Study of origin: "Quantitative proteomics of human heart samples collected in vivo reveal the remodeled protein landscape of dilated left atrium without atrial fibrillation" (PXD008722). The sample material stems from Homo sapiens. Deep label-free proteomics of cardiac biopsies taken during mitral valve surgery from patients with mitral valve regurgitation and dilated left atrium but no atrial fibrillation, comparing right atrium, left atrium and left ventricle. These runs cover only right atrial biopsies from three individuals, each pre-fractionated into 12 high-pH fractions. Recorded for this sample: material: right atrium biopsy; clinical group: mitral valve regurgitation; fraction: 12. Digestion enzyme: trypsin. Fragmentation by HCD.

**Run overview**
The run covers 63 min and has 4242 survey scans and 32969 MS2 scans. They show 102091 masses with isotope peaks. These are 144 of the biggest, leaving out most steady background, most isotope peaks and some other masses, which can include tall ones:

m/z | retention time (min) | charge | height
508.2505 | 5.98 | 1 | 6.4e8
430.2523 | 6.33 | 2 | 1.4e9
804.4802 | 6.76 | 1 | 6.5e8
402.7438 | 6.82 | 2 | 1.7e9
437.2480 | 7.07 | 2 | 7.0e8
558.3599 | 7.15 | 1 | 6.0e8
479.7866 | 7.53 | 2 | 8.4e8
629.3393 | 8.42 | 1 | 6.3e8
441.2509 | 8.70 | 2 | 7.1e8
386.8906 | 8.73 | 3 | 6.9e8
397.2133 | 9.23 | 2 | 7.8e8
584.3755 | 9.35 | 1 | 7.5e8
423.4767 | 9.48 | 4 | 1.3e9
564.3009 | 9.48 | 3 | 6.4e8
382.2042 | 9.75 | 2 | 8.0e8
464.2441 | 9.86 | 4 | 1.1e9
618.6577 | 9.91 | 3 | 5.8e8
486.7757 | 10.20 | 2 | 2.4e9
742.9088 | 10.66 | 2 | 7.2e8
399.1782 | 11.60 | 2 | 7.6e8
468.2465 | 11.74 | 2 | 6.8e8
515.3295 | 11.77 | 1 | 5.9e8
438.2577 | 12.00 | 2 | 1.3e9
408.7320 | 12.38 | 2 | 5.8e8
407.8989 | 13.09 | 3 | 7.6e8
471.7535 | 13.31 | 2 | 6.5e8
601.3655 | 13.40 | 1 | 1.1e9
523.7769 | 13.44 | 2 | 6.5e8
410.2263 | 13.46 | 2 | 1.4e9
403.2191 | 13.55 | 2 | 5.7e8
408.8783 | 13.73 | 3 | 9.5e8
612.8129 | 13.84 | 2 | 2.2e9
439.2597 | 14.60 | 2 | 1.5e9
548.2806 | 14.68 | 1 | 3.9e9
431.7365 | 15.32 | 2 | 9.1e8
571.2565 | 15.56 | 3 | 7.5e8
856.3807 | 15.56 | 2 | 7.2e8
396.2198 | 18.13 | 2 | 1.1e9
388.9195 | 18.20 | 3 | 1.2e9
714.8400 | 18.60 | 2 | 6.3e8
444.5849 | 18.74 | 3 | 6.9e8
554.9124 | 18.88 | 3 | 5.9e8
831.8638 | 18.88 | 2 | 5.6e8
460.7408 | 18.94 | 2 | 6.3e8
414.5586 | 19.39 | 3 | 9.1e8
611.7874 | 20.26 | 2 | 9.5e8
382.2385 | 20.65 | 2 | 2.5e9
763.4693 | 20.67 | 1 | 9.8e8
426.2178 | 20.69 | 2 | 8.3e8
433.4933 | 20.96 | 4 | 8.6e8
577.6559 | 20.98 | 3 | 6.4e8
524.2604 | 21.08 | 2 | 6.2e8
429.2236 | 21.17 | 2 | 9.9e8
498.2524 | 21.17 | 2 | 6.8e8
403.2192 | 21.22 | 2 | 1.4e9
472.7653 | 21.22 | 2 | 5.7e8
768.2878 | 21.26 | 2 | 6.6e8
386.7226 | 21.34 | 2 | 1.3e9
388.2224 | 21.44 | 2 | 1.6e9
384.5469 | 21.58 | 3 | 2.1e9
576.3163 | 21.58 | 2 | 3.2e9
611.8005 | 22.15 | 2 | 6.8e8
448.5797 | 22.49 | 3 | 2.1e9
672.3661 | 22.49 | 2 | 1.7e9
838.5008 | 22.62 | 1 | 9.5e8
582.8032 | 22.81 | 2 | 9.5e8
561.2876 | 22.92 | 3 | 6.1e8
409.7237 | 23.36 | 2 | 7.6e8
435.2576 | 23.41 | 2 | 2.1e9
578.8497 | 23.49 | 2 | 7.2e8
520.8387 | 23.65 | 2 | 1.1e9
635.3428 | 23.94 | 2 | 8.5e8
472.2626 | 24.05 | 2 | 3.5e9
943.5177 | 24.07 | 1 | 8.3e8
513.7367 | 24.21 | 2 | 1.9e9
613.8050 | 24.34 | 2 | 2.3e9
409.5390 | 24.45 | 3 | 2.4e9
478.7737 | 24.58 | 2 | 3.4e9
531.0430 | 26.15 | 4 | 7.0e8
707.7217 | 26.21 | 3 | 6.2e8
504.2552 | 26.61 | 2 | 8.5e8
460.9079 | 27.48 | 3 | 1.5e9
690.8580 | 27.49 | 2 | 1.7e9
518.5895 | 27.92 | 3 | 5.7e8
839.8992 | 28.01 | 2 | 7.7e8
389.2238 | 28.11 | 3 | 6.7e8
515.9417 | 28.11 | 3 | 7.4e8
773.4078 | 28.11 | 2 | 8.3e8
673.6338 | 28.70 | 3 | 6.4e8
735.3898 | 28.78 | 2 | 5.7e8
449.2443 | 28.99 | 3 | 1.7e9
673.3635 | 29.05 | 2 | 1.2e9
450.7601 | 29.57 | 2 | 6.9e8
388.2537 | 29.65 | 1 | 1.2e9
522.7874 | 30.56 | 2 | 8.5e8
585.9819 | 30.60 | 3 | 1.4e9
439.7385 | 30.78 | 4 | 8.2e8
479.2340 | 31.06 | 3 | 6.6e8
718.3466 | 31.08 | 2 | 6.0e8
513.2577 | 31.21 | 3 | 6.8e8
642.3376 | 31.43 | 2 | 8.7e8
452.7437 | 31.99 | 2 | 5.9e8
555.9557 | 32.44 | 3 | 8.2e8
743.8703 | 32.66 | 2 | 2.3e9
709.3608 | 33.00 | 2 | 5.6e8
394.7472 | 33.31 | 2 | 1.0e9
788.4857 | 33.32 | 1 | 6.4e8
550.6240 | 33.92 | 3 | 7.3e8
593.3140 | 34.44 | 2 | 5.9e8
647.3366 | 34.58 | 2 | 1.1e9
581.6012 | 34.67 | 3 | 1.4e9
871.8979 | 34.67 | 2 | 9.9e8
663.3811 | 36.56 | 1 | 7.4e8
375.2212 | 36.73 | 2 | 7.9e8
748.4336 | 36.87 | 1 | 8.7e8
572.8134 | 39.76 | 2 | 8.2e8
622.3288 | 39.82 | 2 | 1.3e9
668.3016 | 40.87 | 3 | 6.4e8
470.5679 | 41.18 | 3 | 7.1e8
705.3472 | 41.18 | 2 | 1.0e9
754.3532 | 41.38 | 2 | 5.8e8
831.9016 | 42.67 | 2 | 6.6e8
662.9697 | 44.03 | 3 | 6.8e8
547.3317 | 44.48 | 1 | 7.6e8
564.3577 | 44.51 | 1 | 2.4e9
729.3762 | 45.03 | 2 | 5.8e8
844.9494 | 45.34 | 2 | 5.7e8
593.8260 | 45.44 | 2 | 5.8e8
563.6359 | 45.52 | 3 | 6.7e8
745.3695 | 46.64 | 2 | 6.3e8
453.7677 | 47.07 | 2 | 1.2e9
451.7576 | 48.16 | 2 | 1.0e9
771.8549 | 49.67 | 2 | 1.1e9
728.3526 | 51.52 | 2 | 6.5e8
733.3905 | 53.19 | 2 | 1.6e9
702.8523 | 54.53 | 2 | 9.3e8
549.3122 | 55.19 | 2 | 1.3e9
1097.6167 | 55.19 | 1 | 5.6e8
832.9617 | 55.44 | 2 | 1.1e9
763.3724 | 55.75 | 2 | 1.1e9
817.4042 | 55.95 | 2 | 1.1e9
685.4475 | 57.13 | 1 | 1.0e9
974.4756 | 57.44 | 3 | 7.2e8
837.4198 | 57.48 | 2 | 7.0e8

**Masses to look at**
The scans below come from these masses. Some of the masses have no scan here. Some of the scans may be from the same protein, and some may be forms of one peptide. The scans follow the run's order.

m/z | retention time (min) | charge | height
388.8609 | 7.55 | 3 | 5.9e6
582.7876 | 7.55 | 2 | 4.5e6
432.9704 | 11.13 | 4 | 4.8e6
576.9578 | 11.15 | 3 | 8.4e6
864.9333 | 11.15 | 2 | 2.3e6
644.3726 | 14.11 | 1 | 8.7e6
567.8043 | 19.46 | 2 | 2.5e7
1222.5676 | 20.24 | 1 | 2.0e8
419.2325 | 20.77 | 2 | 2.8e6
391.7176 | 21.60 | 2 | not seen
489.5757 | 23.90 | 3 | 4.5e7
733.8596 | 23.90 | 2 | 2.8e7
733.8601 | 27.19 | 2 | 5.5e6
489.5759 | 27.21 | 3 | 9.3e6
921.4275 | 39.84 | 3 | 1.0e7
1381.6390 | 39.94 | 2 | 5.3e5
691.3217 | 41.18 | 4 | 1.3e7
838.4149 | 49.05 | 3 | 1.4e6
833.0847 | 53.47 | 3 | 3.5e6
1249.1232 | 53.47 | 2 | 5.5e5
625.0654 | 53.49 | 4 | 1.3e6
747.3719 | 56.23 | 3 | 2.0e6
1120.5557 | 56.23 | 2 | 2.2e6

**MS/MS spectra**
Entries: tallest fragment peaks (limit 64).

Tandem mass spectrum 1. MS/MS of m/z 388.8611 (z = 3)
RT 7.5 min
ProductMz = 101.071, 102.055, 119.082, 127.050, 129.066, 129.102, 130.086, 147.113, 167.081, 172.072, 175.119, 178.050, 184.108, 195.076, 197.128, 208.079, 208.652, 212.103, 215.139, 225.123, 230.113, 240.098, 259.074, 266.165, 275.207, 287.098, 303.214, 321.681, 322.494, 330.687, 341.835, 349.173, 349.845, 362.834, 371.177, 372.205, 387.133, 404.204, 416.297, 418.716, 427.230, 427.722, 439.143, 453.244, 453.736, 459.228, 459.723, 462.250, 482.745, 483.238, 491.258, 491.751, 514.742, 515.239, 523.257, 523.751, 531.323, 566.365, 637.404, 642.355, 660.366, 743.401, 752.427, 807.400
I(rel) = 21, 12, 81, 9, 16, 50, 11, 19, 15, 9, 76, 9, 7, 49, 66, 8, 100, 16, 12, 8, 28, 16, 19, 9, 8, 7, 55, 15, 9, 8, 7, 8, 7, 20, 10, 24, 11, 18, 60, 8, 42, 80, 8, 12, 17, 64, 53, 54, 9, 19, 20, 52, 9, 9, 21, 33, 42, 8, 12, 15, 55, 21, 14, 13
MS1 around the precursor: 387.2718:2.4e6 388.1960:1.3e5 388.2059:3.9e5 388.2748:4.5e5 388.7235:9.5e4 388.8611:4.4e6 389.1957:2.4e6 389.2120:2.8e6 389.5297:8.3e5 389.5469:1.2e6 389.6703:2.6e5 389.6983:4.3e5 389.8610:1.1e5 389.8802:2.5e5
Peak labels:
175.119,y1 +R
303.214,y2 +K
416.297,y3 +L
208.652,y3++
531.323,y4 +D
266.165,y4++
660.366,y5 +E
330.687,y5++
807.400,y6 +M[Oxidation]
404.204,y6++
230.113,b2 +TQ
642.355,y5-H2O
321.681,y5-H2O++
743.401,y6-CH4SO
372.205,y6-CH4SO++
459.228,y7-H2O++
459.723,y7-NH3++
523.257,y8-H2O++
523.751,y8-NH3++
212.103,b2-H2O
101.071,immonium Q
102.055,immonium E
Best candidate: TQQM[Oxidation]EDLKR
Confidence in the match: 0.99

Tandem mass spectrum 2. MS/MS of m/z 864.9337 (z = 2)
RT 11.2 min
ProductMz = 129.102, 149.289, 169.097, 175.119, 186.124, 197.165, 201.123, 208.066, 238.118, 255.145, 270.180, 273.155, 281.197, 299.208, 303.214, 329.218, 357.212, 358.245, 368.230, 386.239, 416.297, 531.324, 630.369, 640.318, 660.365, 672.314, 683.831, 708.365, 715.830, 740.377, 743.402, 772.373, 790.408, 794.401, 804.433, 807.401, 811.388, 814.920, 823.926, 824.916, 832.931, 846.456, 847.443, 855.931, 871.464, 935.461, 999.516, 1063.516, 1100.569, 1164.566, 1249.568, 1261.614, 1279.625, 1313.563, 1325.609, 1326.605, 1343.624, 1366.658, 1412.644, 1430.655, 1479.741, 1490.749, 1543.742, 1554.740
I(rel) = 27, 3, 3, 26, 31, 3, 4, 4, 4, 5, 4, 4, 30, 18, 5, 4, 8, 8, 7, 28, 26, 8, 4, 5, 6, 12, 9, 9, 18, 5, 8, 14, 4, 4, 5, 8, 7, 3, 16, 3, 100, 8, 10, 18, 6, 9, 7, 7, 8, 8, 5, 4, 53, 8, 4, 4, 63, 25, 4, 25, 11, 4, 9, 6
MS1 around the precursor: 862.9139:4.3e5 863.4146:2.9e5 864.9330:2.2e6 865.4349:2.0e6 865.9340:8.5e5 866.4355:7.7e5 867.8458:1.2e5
Relative to scan 1, this peptide measures about 564.29 Da heavier. Recurring here: scan 1's y1, y2, y3, y4 and y5.
Peak labels:
175.119,y1 +R
303.214,y2 +K
416.297,y3 +L
531.324,y4 +D
660.365,y5 +E
1343.624,y10
672.314,y10++
1430.655,y11 +S
715.830,y11++
1543.742,y12 +L
772.373,y12++
186.124,b2 +GK
299.208,b3 +L
386.239,b4 +S
1313.563,b11
1554.740,b13 +LK
1325.609,y10-H2O
1326.605,y10-NH3
1412.644,y11-H2O
169.097,b2-NH3
281.197,b3-H2O
368.230,b4-H2O
358.245,a4
855.931,p-H2O++
201.123,internal-LS
329.218,internal-KLS
357.212,internal-DLK
Best candidate: GKLSYTQQM[Dioxidation]EDLKR
Confidence in the match: 0.85

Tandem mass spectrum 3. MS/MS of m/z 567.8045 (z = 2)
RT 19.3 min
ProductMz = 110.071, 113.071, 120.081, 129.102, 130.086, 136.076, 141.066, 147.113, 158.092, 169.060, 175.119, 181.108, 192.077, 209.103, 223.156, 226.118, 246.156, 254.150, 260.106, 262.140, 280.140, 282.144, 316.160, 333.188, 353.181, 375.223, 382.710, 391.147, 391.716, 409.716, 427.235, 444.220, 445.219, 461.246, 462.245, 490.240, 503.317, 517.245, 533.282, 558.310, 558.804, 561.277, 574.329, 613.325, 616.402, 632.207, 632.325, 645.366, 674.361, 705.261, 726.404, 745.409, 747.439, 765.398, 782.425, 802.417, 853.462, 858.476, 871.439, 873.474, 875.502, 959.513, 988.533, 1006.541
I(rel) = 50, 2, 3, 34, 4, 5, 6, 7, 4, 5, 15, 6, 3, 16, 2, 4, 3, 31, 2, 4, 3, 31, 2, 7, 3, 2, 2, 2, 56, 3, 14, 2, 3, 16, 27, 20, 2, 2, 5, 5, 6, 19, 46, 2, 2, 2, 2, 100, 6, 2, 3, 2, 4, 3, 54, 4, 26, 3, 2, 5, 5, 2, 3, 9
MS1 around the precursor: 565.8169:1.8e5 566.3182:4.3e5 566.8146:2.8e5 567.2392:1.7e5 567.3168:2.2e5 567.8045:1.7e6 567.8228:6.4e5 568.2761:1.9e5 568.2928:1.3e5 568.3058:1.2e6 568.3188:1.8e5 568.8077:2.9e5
Peak labels:
175.119,y1 +R
246.156,y2 +A
333.188,y3 +S
461.246,y4 +Q
574.329,y5 +L
645.366,y6 +A
782.425,y7 +H
391.716,y7++
853.462,y8 +A
427.235,y8++
169.060,b2 +N[Ammonia-loss]A
282.144,b3 +L
353.181,b4 +A
490.240,b5 +H
561.277,b6 +A
674.361,b7 +L
802.417,b8 +Q
158.092,y1-NH3
316.160,y3-NH3
444.220,y4-NH3
765.398,y7-NH3
382.710,y7-H2O++
871.439,b9-H2O
141.066,a2
254.150,a3
462.245,a5
533.282,a6
181.108,internal-AH-CO
209.103,internal-AH
280.140,internal-AHA
110.071,immonium H
Best candidate: N[Ammonia-loss]ALAHALQSAR
Confidence in the match: 0.70

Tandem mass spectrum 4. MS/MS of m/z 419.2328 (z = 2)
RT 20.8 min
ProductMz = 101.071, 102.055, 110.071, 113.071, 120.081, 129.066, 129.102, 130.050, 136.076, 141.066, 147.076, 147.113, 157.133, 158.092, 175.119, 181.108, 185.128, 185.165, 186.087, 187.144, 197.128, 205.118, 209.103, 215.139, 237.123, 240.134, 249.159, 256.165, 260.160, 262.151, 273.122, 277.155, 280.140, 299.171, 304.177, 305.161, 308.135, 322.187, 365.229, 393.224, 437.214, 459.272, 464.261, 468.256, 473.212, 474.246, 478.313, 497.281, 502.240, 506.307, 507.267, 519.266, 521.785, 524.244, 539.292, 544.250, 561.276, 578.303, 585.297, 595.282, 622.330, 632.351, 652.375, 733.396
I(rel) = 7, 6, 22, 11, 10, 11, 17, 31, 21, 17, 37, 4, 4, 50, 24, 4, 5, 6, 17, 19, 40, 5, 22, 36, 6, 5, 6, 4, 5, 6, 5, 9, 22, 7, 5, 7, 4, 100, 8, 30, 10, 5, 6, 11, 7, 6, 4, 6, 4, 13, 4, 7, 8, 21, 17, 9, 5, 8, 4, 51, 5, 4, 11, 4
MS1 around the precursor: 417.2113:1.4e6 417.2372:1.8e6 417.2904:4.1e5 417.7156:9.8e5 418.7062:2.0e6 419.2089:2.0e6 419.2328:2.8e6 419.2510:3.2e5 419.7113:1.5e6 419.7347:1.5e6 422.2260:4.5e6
Peak labels:
147.076,y1 +Q
260.160,y2 +L
468.256,y4 +HA
539.292,y5 +A
652.375,y6 +L
186.087,b2 +NA
299.171,b3 +L
507.267,b5 +AH
578.303,b6 +A
129.066,y1-H2O
130.050,y1-NH3
561.276,b6-NH3
158.092,a2
256.165,internal-ALA
280.140,internal-AHA
322.187,internal-LAH
393.224,internal-ALAH
101.071,immonium Q
110.071,immonium H
Best candidate: NALAHALQ
Confidence in the match: 0.99

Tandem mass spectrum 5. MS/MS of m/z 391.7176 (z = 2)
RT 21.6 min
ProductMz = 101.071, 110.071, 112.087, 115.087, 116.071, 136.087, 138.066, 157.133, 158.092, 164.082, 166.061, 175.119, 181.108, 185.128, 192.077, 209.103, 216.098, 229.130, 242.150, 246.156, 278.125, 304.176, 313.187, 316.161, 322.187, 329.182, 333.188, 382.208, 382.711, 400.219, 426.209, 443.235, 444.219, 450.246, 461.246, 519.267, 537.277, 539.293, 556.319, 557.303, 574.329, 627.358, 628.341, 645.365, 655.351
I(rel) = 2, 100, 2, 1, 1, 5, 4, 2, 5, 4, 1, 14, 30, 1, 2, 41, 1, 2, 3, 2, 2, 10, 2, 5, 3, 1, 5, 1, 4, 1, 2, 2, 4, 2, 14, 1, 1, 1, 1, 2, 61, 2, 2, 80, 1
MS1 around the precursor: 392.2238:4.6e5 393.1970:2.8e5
Peak labels:
175.119,y1 +R
246.156,y2 +A
333.188,y3 +S
461.246,y4 +Q
574.329,y5 +L
645.365,y6 +A
209.103,b2 +HA
322.187,b3 +L
450.246,b4 +Q
537.277,b5 +S
158.092,y1-NH3
229.130,y2-NH3
316.161,y3-NH3
443.235,y4-H2O
444.219,y4-NH3
556.319,y5-H2O
557.303,y5-NH3
627.358,y6-H2O
628.341,y6-NH3
304.176,b3-H2O
519.267,b5-H2O
181.108,a2
382.711,p-H2O++
157.133,internal-AL-CO
185.128,internal-AL
216.098,internal-QS
242.150,internal-LQ
313.187,internal-ALQ
329.182,internal-LQS
400.219,internal-ALQS
101.071,immonium Q
110.071,immonium H
112.087,immonium R-NH3
Best candidate: HALQSAR
Confidence in the match: 0.99

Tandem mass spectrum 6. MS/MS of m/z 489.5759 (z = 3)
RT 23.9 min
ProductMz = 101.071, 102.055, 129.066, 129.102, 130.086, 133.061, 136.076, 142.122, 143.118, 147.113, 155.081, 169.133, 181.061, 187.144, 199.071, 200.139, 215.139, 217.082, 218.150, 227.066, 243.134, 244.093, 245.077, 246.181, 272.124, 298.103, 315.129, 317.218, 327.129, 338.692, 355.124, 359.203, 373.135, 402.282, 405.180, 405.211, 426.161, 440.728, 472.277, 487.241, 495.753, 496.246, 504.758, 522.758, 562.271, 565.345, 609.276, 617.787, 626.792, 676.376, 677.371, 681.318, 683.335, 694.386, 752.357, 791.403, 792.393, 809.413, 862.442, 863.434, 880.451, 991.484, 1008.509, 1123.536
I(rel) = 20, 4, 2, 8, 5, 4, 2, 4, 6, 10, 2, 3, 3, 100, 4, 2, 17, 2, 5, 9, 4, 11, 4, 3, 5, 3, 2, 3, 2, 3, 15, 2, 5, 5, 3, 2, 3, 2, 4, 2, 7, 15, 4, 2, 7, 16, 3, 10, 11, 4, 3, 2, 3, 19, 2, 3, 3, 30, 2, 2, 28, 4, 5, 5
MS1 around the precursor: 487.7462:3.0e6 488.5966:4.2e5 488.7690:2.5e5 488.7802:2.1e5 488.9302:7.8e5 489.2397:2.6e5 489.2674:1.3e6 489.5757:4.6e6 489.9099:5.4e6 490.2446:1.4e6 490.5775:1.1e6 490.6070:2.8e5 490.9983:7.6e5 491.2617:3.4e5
Peak labels:
147.113,y1 +K
246.181,y2 +V
402.282,y3 +R
565.345,y4 +Y
694.386,y5 +E
809.413,y6 +N[Deamidated]
405.211,y6++
880.451,y7 +A
440.728,y7++
1008.509,y8 +Q
504.758,y8++
1123.536,y9 +D
562.271,y9++
626.792,y10++ +E
683.335,y11++ +L
215.139,b2 +TL
129.102,y1-H2O
130.086,y1-NH3
676.376,y5-H2O
338.692,y5-H2O++
791.403,y6-H2O
792.393,y6-NH3
862.442,y7-H2O
991.484,y8-NH3
495.753,y8-H2O++
496.246,y8-NH3++
617.787,y10-H2O++
187.144,a2
217.082,internal-ED-CO
227.066,internal-ED-H2O
243.134,internal-LE
244.093,internal-DQ
245.077,internal-ED
315.129,internal-DQA
355.124,internal-EDQ-H2O
373.135,internal-EDQ
101.071,immonium Q
102.055,immonium E
136.076,immonium Y
Best candidate: TLEDQAN[Deamidated]EYRVK
Confidence in the match: 0.99

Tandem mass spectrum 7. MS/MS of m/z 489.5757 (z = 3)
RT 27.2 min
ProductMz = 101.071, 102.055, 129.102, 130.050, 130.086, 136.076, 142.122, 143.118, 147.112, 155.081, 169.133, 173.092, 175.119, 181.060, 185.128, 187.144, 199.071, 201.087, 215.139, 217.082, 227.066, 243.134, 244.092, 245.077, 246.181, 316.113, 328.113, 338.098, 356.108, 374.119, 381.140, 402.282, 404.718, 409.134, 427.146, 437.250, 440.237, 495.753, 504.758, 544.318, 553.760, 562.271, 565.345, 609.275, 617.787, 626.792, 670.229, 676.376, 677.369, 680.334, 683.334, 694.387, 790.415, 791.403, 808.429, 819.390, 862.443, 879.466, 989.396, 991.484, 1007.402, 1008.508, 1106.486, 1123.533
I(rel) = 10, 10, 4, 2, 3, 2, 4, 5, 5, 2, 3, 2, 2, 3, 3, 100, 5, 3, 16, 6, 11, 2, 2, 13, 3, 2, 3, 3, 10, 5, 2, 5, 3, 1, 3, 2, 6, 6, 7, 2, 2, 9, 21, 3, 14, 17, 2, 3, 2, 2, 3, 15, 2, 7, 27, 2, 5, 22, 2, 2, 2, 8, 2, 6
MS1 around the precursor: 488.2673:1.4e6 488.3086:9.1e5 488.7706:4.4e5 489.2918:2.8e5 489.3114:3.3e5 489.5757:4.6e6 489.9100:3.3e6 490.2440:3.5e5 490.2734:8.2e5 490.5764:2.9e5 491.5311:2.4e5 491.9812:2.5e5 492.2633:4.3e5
Same precursor as scan 6, but 3 min later. A modification may sit on another residue here, which would move the fragments between the two sites. Shared peaks include scan 6's y4, y5, y8, y8++, y9, y9++, y10++ and y11++.
Peak labels:
147.112,y1 +K
246.181,y2 +V
402.282,y3 +R
565.345,y4 +Y
694.387,y5 +E
808.429,y6 +N
404.718,y6++
879.466,y7 +A
440.237,y7++
1008.508,y8 +Q[Deamidated]
504.758,y8++
1123.533,y9 +D
562.271,y9++
626.792,y10++ +E
683.334,y11++ +L
215.139,b2 +TL
129.102,y1-H2O
130.086,y1-NH3
676.376,y5-H2O
790.415,y6-H2O
791.403,y6-NH3
862.443,y7-NH3
991.484,y8-NH3
495.753,y8-H2O++
553.760,y9-NH3++
617.787,y10-H2O++
187.144,a2
173.092,internal-Q[Deamidated]A-CO
201.087,internal-Q[Deamidated]A
217.082,internal-ED-CO
227.066,internal-ED-H2O
243.134,internal-LE
244.092,internal-NE
245.077,internal-ED
316.113,internal-DQ[Deamidated]A
356.108,internal-EDQ[Deamidated]-H2O
374.119,internal-EDQ[Deamidated]
102.055,immonium E
136.076,immonium Y
Best candidate: TLEDQ[Deamidated]ANEYRVK
Confidence in the match: 0.99

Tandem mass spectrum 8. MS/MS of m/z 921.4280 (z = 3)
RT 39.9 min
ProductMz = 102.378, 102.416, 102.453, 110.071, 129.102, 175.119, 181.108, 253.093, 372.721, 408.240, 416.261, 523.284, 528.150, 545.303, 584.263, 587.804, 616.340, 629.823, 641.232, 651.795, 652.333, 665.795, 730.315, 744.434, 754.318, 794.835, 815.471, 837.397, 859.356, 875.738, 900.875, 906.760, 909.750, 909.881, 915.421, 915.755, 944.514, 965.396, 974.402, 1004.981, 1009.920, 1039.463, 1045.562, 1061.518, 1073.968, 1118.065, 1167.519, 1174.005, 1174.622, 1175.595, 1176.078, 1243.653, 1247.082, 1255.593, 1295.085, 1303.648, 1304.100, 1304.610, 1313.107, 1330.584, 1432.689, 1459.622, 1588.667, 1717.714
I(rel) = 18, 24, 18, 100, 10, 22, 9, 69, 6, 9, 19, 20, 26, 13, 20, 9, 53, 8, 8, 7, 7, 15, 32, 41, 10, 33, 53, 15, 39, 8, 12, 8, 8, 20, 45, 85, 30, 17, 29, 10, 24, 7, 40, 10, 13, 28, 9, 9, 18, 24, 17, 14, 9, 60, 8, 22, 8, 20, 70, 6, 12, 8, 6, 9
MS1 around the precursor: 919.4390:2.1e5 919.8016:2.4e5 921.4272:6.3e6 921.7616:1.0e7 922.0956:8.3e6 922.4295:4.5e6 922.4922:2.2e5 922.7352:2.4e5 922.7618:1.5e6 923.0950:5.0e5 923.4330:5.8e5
Peak labels:
175.119,y1 +R
416.261,y3 +LQ
545.303,y4 +E
616.340,y5 +A
744.434,y6 +K
372.721,y6++
815.471,y7 +A
408.240,y7++
944.514,y8 +E
1045.562,y9 +T
523.284,y9++
587.804,y10++ +E
1303.648,y11 +E
652.333,y11++
1432.689,y12 +E
1004.981,y16++
1061.518,y17++ +L
1118.065,y18++ +L
1255.593,y20++ +C[Carbamidomethyl]D
837.397,y20+++
1313.107,y21++ +D
875.738,y21+++
253.093,b2 +HD
528.150,b4 +C[Carbamidomethyl]D
641.232,b5 +L
754.318,b6 +L
1039.463,b8 +RE
1167.519,b9 +Q
584.263,b9++
1330.584,b10 +Y
665.795,b10++
1459.622,b11 +E
730.315,b11++
1588.667,b12 +E
794.835,b12++
1717.714,b13 +E
859.356,b13++
909.881,b14++ +T
974.402,b15++ +E
1009.920,b16++ +A
1073.968,b17++ +K
1174.005,b19++ +AE
1247.082,y20-NH3++
1304.100,y21-H2O++
900.875,b14-H2O++
965.396,b15-H2O++
915.421,p-H2O+++
915.755,p-NH3+++
110.071,immonium H
1304.610,y21-H2O++ M+1
Best candidate: HDC[Carbamidomethyl]DLLREQYEEETEAKAELQR
Confidence in the match: 0.99

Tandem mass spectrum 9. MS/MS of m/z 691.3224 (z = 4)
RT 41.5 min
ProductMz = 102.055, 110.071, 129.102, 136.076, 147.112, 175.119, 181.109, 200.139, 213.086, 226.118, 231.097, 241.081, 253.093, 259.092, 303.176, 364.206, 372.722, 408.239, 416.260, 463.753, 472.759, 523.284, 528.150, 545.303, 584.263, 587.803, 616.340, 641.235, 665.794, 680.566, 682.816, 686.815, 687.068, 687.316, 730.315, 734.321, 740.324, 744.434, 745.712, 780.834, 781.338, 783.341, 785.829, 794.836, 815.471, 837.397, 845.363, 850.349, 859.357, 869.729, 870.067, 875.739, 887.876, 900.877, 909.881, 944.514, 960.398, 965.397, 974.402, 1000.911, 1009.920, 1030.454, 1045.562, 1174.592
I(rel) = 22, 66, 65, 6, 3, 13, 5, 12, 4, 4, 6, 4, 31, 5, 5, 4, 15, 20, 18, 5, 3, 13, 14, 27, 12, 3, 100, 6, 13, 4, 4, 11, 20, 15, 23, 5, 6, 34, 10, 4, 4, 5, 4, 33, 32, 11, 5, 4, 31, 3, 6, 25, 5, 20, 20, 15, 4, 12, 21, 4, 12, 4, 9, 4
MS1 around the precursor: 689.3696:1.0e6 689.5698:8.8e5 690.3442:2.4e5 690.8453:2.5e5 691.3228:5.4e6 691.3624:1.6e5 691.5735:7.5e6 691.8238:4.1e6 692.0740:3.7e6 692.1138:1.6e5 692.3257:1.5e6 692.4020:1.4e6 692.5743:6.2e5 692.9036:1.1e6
Same neutral mass as scan 8, in a different charge state, but 2 min later. Shared peaks include that scan's y7, y7++, y8, y9, y9++, y10++, y20+++ and y21+++.
Peak labels:
175.119,y1 +R
303.176,y2 +Q
416.260,y3 +L
545.303,y4 +E
616.340,y5 +A
744.434,y6 +K
372.722,y6++
815.471,y7 +A
408.239,y7++
944.514,y8 +E
472.759,y8++
1045.562,y9 +T
523.284,y9++
587.803,y10++ +E
745.712,y18+++
837.397,y20+++ +C[Carbamidomethyl]D
875.739,y21+++ +D
253.093,b2 +HD
528.150,b4 +C[Carbamidomethyl]D
641.235,b5 +L
584.263,b9++
665.794,b10++ +Y
730.315,b11++ +E
794.836,b12++ +E
859.357,b13++ +E
909.881,b14++ +T
974.402,b15++ +E
1009.920,b16++ +A
364.206,y6-NH3++
463.753,y8-H2O++
785.829,b12-H2O++
850.349,b13-H2O++
900.877,b14-H2O++
965.397,b15-H2O++
1000.911,b16-H2O++
686.815,p-H2O++++
687.068,p-NH3++++
200.139,internal-AK
213.086,internal-ET-H2O
231.097,internal-ET
241.081,internal-EE-H2O
259.092,internal-EE
102.055,immonium E
110.071,immonium H
136.076,immonium Y
687.316,p-NH3++++ M+1
Best candidate: HDC[Carbamidomethyl]DLLREQYEEETEAKAELQR
Confidence in the match: 0.99

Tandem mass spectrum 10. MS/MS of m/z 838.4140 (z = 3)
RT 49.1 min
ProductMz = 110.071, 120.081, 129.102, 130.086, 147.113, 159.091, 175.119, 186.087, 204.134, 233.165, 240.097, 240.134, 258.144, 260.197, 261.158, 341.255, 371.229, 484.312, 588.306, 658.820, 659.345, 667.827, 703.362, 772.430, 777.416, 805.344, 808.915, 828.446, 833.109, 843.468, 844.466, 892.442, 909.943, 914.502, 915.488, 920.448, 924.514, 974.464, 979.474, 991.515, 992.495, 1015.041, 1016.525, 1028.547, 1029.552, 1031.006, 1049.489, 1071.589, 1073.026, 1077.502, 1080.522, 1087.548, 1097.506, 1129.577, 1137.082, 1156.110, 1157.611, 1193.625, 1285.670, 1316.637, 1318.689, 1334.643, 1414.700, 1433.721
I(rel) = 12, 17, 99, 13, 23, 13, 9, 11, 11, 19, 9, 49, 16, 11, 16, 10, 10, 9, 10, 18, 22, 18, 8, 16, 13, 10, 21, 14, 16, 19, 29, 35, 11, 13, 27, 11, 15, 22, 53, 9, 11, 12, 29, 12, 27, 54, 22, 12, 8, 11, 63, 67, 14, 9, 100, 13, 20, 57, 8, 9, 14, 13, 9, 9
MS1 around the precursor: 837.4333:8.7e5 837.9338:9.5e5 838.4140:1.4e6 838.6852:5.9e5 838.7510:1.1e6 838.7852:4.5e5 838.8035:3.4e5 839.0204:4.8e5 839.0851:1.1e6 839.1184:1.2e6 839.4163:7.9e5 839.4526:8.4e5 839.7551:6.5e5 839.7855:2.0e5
Peak labels:
147.113,y1 +K
260.197,y2 +I
777.416,y6
892.442,y7 +N[Deamidated]
979.474,y8 +S
1080.522,y9 +T
258.144,b2 +EK
991.515,b8
1334.643,b11 +LDD
667.827,b11++
1433.721,b12 +V
129.102,y1-H2O
130.086,y1-NH3
484.312,y4-NH3
828.446,y7-CH4SO
1016.525,y9-CH4SO
240.134,b2-H2O
1316.637,b11-H2O
658.820,b11-H2O++
371.229,internal-KLE
120.081,immonium F
Best candidate: EKSEFKLELDDVTSN[Deamidated]M[Oxidation]EQIIK
Confidence in the match: 0.85

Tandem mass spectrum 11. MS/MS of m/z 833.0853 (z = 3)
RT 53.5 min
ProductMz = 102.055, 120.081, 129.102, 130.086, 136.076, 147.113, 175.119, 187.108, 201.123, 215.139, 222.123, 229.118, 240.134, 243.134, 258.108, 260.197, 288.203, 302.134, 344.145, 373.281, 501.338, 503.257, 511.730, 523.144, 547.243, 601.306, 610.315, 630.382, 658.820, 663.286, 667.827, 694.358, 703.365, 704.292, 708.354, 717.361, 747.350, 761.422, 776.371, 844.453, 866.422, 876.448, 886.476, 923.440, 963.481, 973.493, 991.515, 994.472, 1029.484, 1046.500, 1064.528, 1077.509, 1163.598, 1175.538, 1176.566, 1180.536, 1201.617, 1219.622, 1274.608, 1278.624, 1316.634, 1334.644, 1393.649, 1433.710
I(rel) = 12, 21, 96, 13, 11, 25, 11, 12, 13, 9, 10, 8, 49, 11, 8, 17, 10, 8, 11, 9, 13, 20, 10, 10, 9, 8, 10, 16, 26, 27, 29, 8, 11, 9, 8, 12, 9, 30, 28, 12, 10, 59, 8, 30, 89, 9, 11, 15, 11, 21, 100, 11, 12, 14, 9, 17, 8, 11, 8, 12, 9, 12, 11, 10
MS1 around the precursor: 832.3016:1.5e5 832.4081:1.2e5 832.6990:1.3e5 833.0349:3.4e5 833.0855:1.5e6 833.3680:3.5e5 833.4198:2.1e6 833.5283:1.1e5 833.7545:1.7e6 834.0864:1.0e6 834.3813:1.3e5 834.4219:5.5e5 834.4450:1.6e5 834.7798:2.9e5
Relative to scan 10, the neutral mass is about 15.99 Da lighter. The peaks in common include that scan's b8, b11, b11++, b12, y1 and y2. Moved by the same mass: scan 10's y6 to 761.422, y7 to 876.448, y8 to 963.481, y9 to 1064.528.
Peak labels:
147.113,y1 +K
260.197,y2 +I
373.281,y3 +I
501.338,y4 +Q
630.382,y5 +E
761.422,y6 +M
876.448,y7 +N[Deamidated]
963.481,y8 +S
1064.528,y9 +T
1163.598,y10 +V
1278.624,y11 +D
1393.649,y12 +D
991.515,b8
1219.622,b10 +LD
610.315,b10++
1334.644,b11 +D
667.827,b11++
1433.710,b12 +V
717.361,b12++
129.102,y1-H2O
130.086,y1-NH3
866.422,y15-NH3++
240.134,b2-H2O
844.453,b7-H2O
973.493,b8-H2O
1201.617,b10-H2O
601.306,b10-H2O++
1316.634,b11-H2O
658.820,b11-H2O++
708.354,b12-H2O++
102.055,a1
201.123,internal-VT
215.139,internal-LE-CO
229.118,internal-LD
243.134,internal-LE
258.108,internal-EQ
344.145,internal-LDD
120.081,immonium F
Best candidate: EKSEFKLELDDVTSN[Deamidated]MEQIIK
Confidence in the match: 0.99

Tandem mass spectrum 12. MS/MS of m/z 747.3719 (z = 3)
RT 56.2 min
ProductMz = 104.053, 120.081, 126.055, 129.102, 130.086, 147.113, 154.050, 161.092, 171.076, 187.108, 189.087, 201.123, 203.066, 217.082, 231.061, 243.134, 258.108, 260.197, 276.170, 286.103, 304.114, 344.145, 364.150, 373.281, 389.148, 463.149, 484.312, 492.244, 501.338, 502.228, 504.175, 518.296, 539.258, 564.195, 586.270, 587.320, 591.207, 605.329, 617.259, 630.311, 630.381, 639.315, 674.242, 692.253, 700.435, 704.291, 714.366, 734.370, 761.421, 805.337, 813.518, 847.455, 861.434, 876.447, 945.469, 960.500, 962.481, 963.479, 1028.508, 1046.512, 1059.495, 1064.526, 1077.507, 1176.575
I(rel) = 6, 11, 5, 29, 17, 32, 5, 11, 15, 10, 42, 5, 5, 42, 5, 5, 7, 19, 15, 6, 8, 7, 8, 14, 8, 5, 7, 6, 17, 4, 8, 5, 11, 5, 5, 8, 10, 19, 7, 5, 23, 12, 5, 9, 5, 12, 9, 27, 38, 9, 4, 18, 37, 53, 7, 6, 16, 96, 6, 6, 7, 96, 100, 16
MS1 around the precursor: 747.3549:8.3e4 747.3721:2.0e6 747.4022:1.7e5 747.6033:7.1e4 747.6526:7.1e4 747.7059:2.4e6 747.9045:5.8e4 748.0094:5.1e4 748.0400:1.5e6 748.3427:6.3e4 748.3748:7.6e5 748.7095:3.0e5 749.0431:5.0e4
Compared with scan 11, this peptide measures about 257.14 Da lighter. Shared peaks include that scan's y2, y3, y4, y5, y6, y7, y8 and y9. Moved by the same mass, divided by the ion's charge: scan 11's b8 to 734.370 (b6 here), b10 to 962.481 (b8 here), b11 to 1077.507 (b9 here), b11++ to 539.258 (b9++ here), b12 to 1176.575 (b10 here).
Peak labels:
147.113,y1 +K
260.197,y2 +I
373.281,y3 +I
501.338,y4 +Q
630.381,y5 +E
761.421,y6 +M
876.447,y7 +N[Deamidated]
963.479,y8 +S
1064.526,y9 +T
217.082,b2 +SE
364.150,b3 +F
492.244,b4 +K
605.329,b5 +L
734.370,b6 +E
847.455,b7 +L
962.481,b8 +D
1077.507,b9 +D
539.258,b9++
1176.575,b10 +V
639.315,b11++ +T
129.102,y1-H2O
130.086,y1-NH3
484.312,y4-NH3
1046.512,y9-H2O
587.320,b5-H2O
1059.495,b9-H2O
630.311,b11-H2O++
189.087,a2
201.123,internal-VT
203.066,internal-SN[Deamidated]
231.061,internal-DD
243.134,internal-LE
258.108,internal-EQ
276.170,internal-FK
286.103,internal-TSN[Deamidated]-H2O
304.114,internal-TSN[Deamidated]
344.145,internal-LDD
389.148,internal-MEQ
463.149,internal-SN[Deamidated]ME
502.228,internal-MEQI
504.175,internal-N[Deamidated]MEQ
518.296,internal-EFKL
104.053,immonium M
120.081,immonium F
Best candidate: SEFKLELDDVTSN[Deamidated]MEQIIK
Confidence in the match: 0.99

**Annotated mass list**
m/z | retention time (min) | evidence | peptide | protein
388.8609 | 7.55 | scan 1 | TQQM[Oxidation]EDLKR | MYH6
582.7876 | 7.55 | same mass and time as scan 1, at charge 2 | TQQM[Oxidation]EDLKR | MYH6
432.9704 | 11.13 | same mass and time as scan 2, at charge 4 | GKLSYTQQM[Dioxidation]EDLKR | MYH6
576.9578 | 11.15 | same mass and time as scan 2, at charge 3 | GKLSYTQQM[Dioxidation]EDLKR | MYH6
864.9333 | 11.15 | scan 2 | GKLSYTQQM[Dioxidation]EDLKR | MYH6
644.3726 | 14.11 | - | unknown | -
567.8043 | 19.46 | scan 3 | N[Ammonia-loss]ALAHALQSAR (uncertain) | MYH6 (or a close relative), if the peptide is right
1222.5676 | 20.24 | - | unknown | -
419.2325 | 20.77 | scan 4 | NALAHALQ | MYH6 (or a close relative)
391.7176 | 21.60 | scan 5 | HALQSAR | MYH6 (or a close relative)
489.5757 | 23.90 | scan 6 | TLEDQAN[Deamidated]EYRVK | MYH6
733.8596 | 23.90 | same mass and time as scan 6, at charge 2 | TLEDQAN[Deamidated]EYRVK | MYH6
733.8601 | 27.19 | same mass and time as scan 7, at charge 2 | TLEDQ[Deamidated]ANEYRVK | MYH6
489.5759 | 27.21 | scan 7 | TLEDQ[Deamidated]ANEYRVK | MYH6
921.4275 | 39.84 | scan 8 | HDC[Carbamidomethyl]DLLREQYEEETEAKAELQR | MYH6 (or a close relative)
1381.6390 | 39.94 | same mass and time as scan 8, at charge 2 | HDC[Carbamidomethyl]DLLREQYEEETEAKAELQR | MYH6 (or a close relative)
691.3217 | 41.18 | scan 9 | HDC[Carbamidomethyl]DLLREQYEEETEAKAELQR | MYH6 (or a close relative)
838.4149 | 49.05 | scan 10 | EKSEFKLELDDVTSN[Deamidated]M[Oxidation]EQIIK | MYH6 (or a close relative)
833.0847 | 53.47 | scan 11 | EKSEFKLELDDVTSN[Deamidated]MEQIIK | MYH6 (or a close relative)
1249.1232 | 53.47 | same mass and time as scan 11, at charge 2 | EKSEFKLELDDVTSN[Deamidated]MEQIIK | MYH6 (or a close relative)
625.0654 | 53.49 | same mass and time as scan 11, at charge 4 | EKSEFKLELDDVTSN[Deamidated]MEQIIK | MYH6 (or a close relative)
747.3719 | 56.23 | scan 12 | SEFKLELDDVTSN[Deamidated]MEQIIK | MYH6 (or a close relative)
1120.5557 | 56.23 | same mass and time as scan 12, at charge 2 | SEFKLELDDVTSN[Deamidated]MEQIIK | MYH6 (or a close relative)

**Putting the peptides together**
- Scans 1, 2, 4, 5, 6, 7, 8, 9, 10, 11 and 12: 8 peptides of Myosin-6 (MYH6, P13533). These scans cover residues 1222-1242, 1253-1264, 1306-1319 and 1329-1361 of its 1939 residues. 5 of the peptides could also come from a close relative. Scan 3 may belong here too.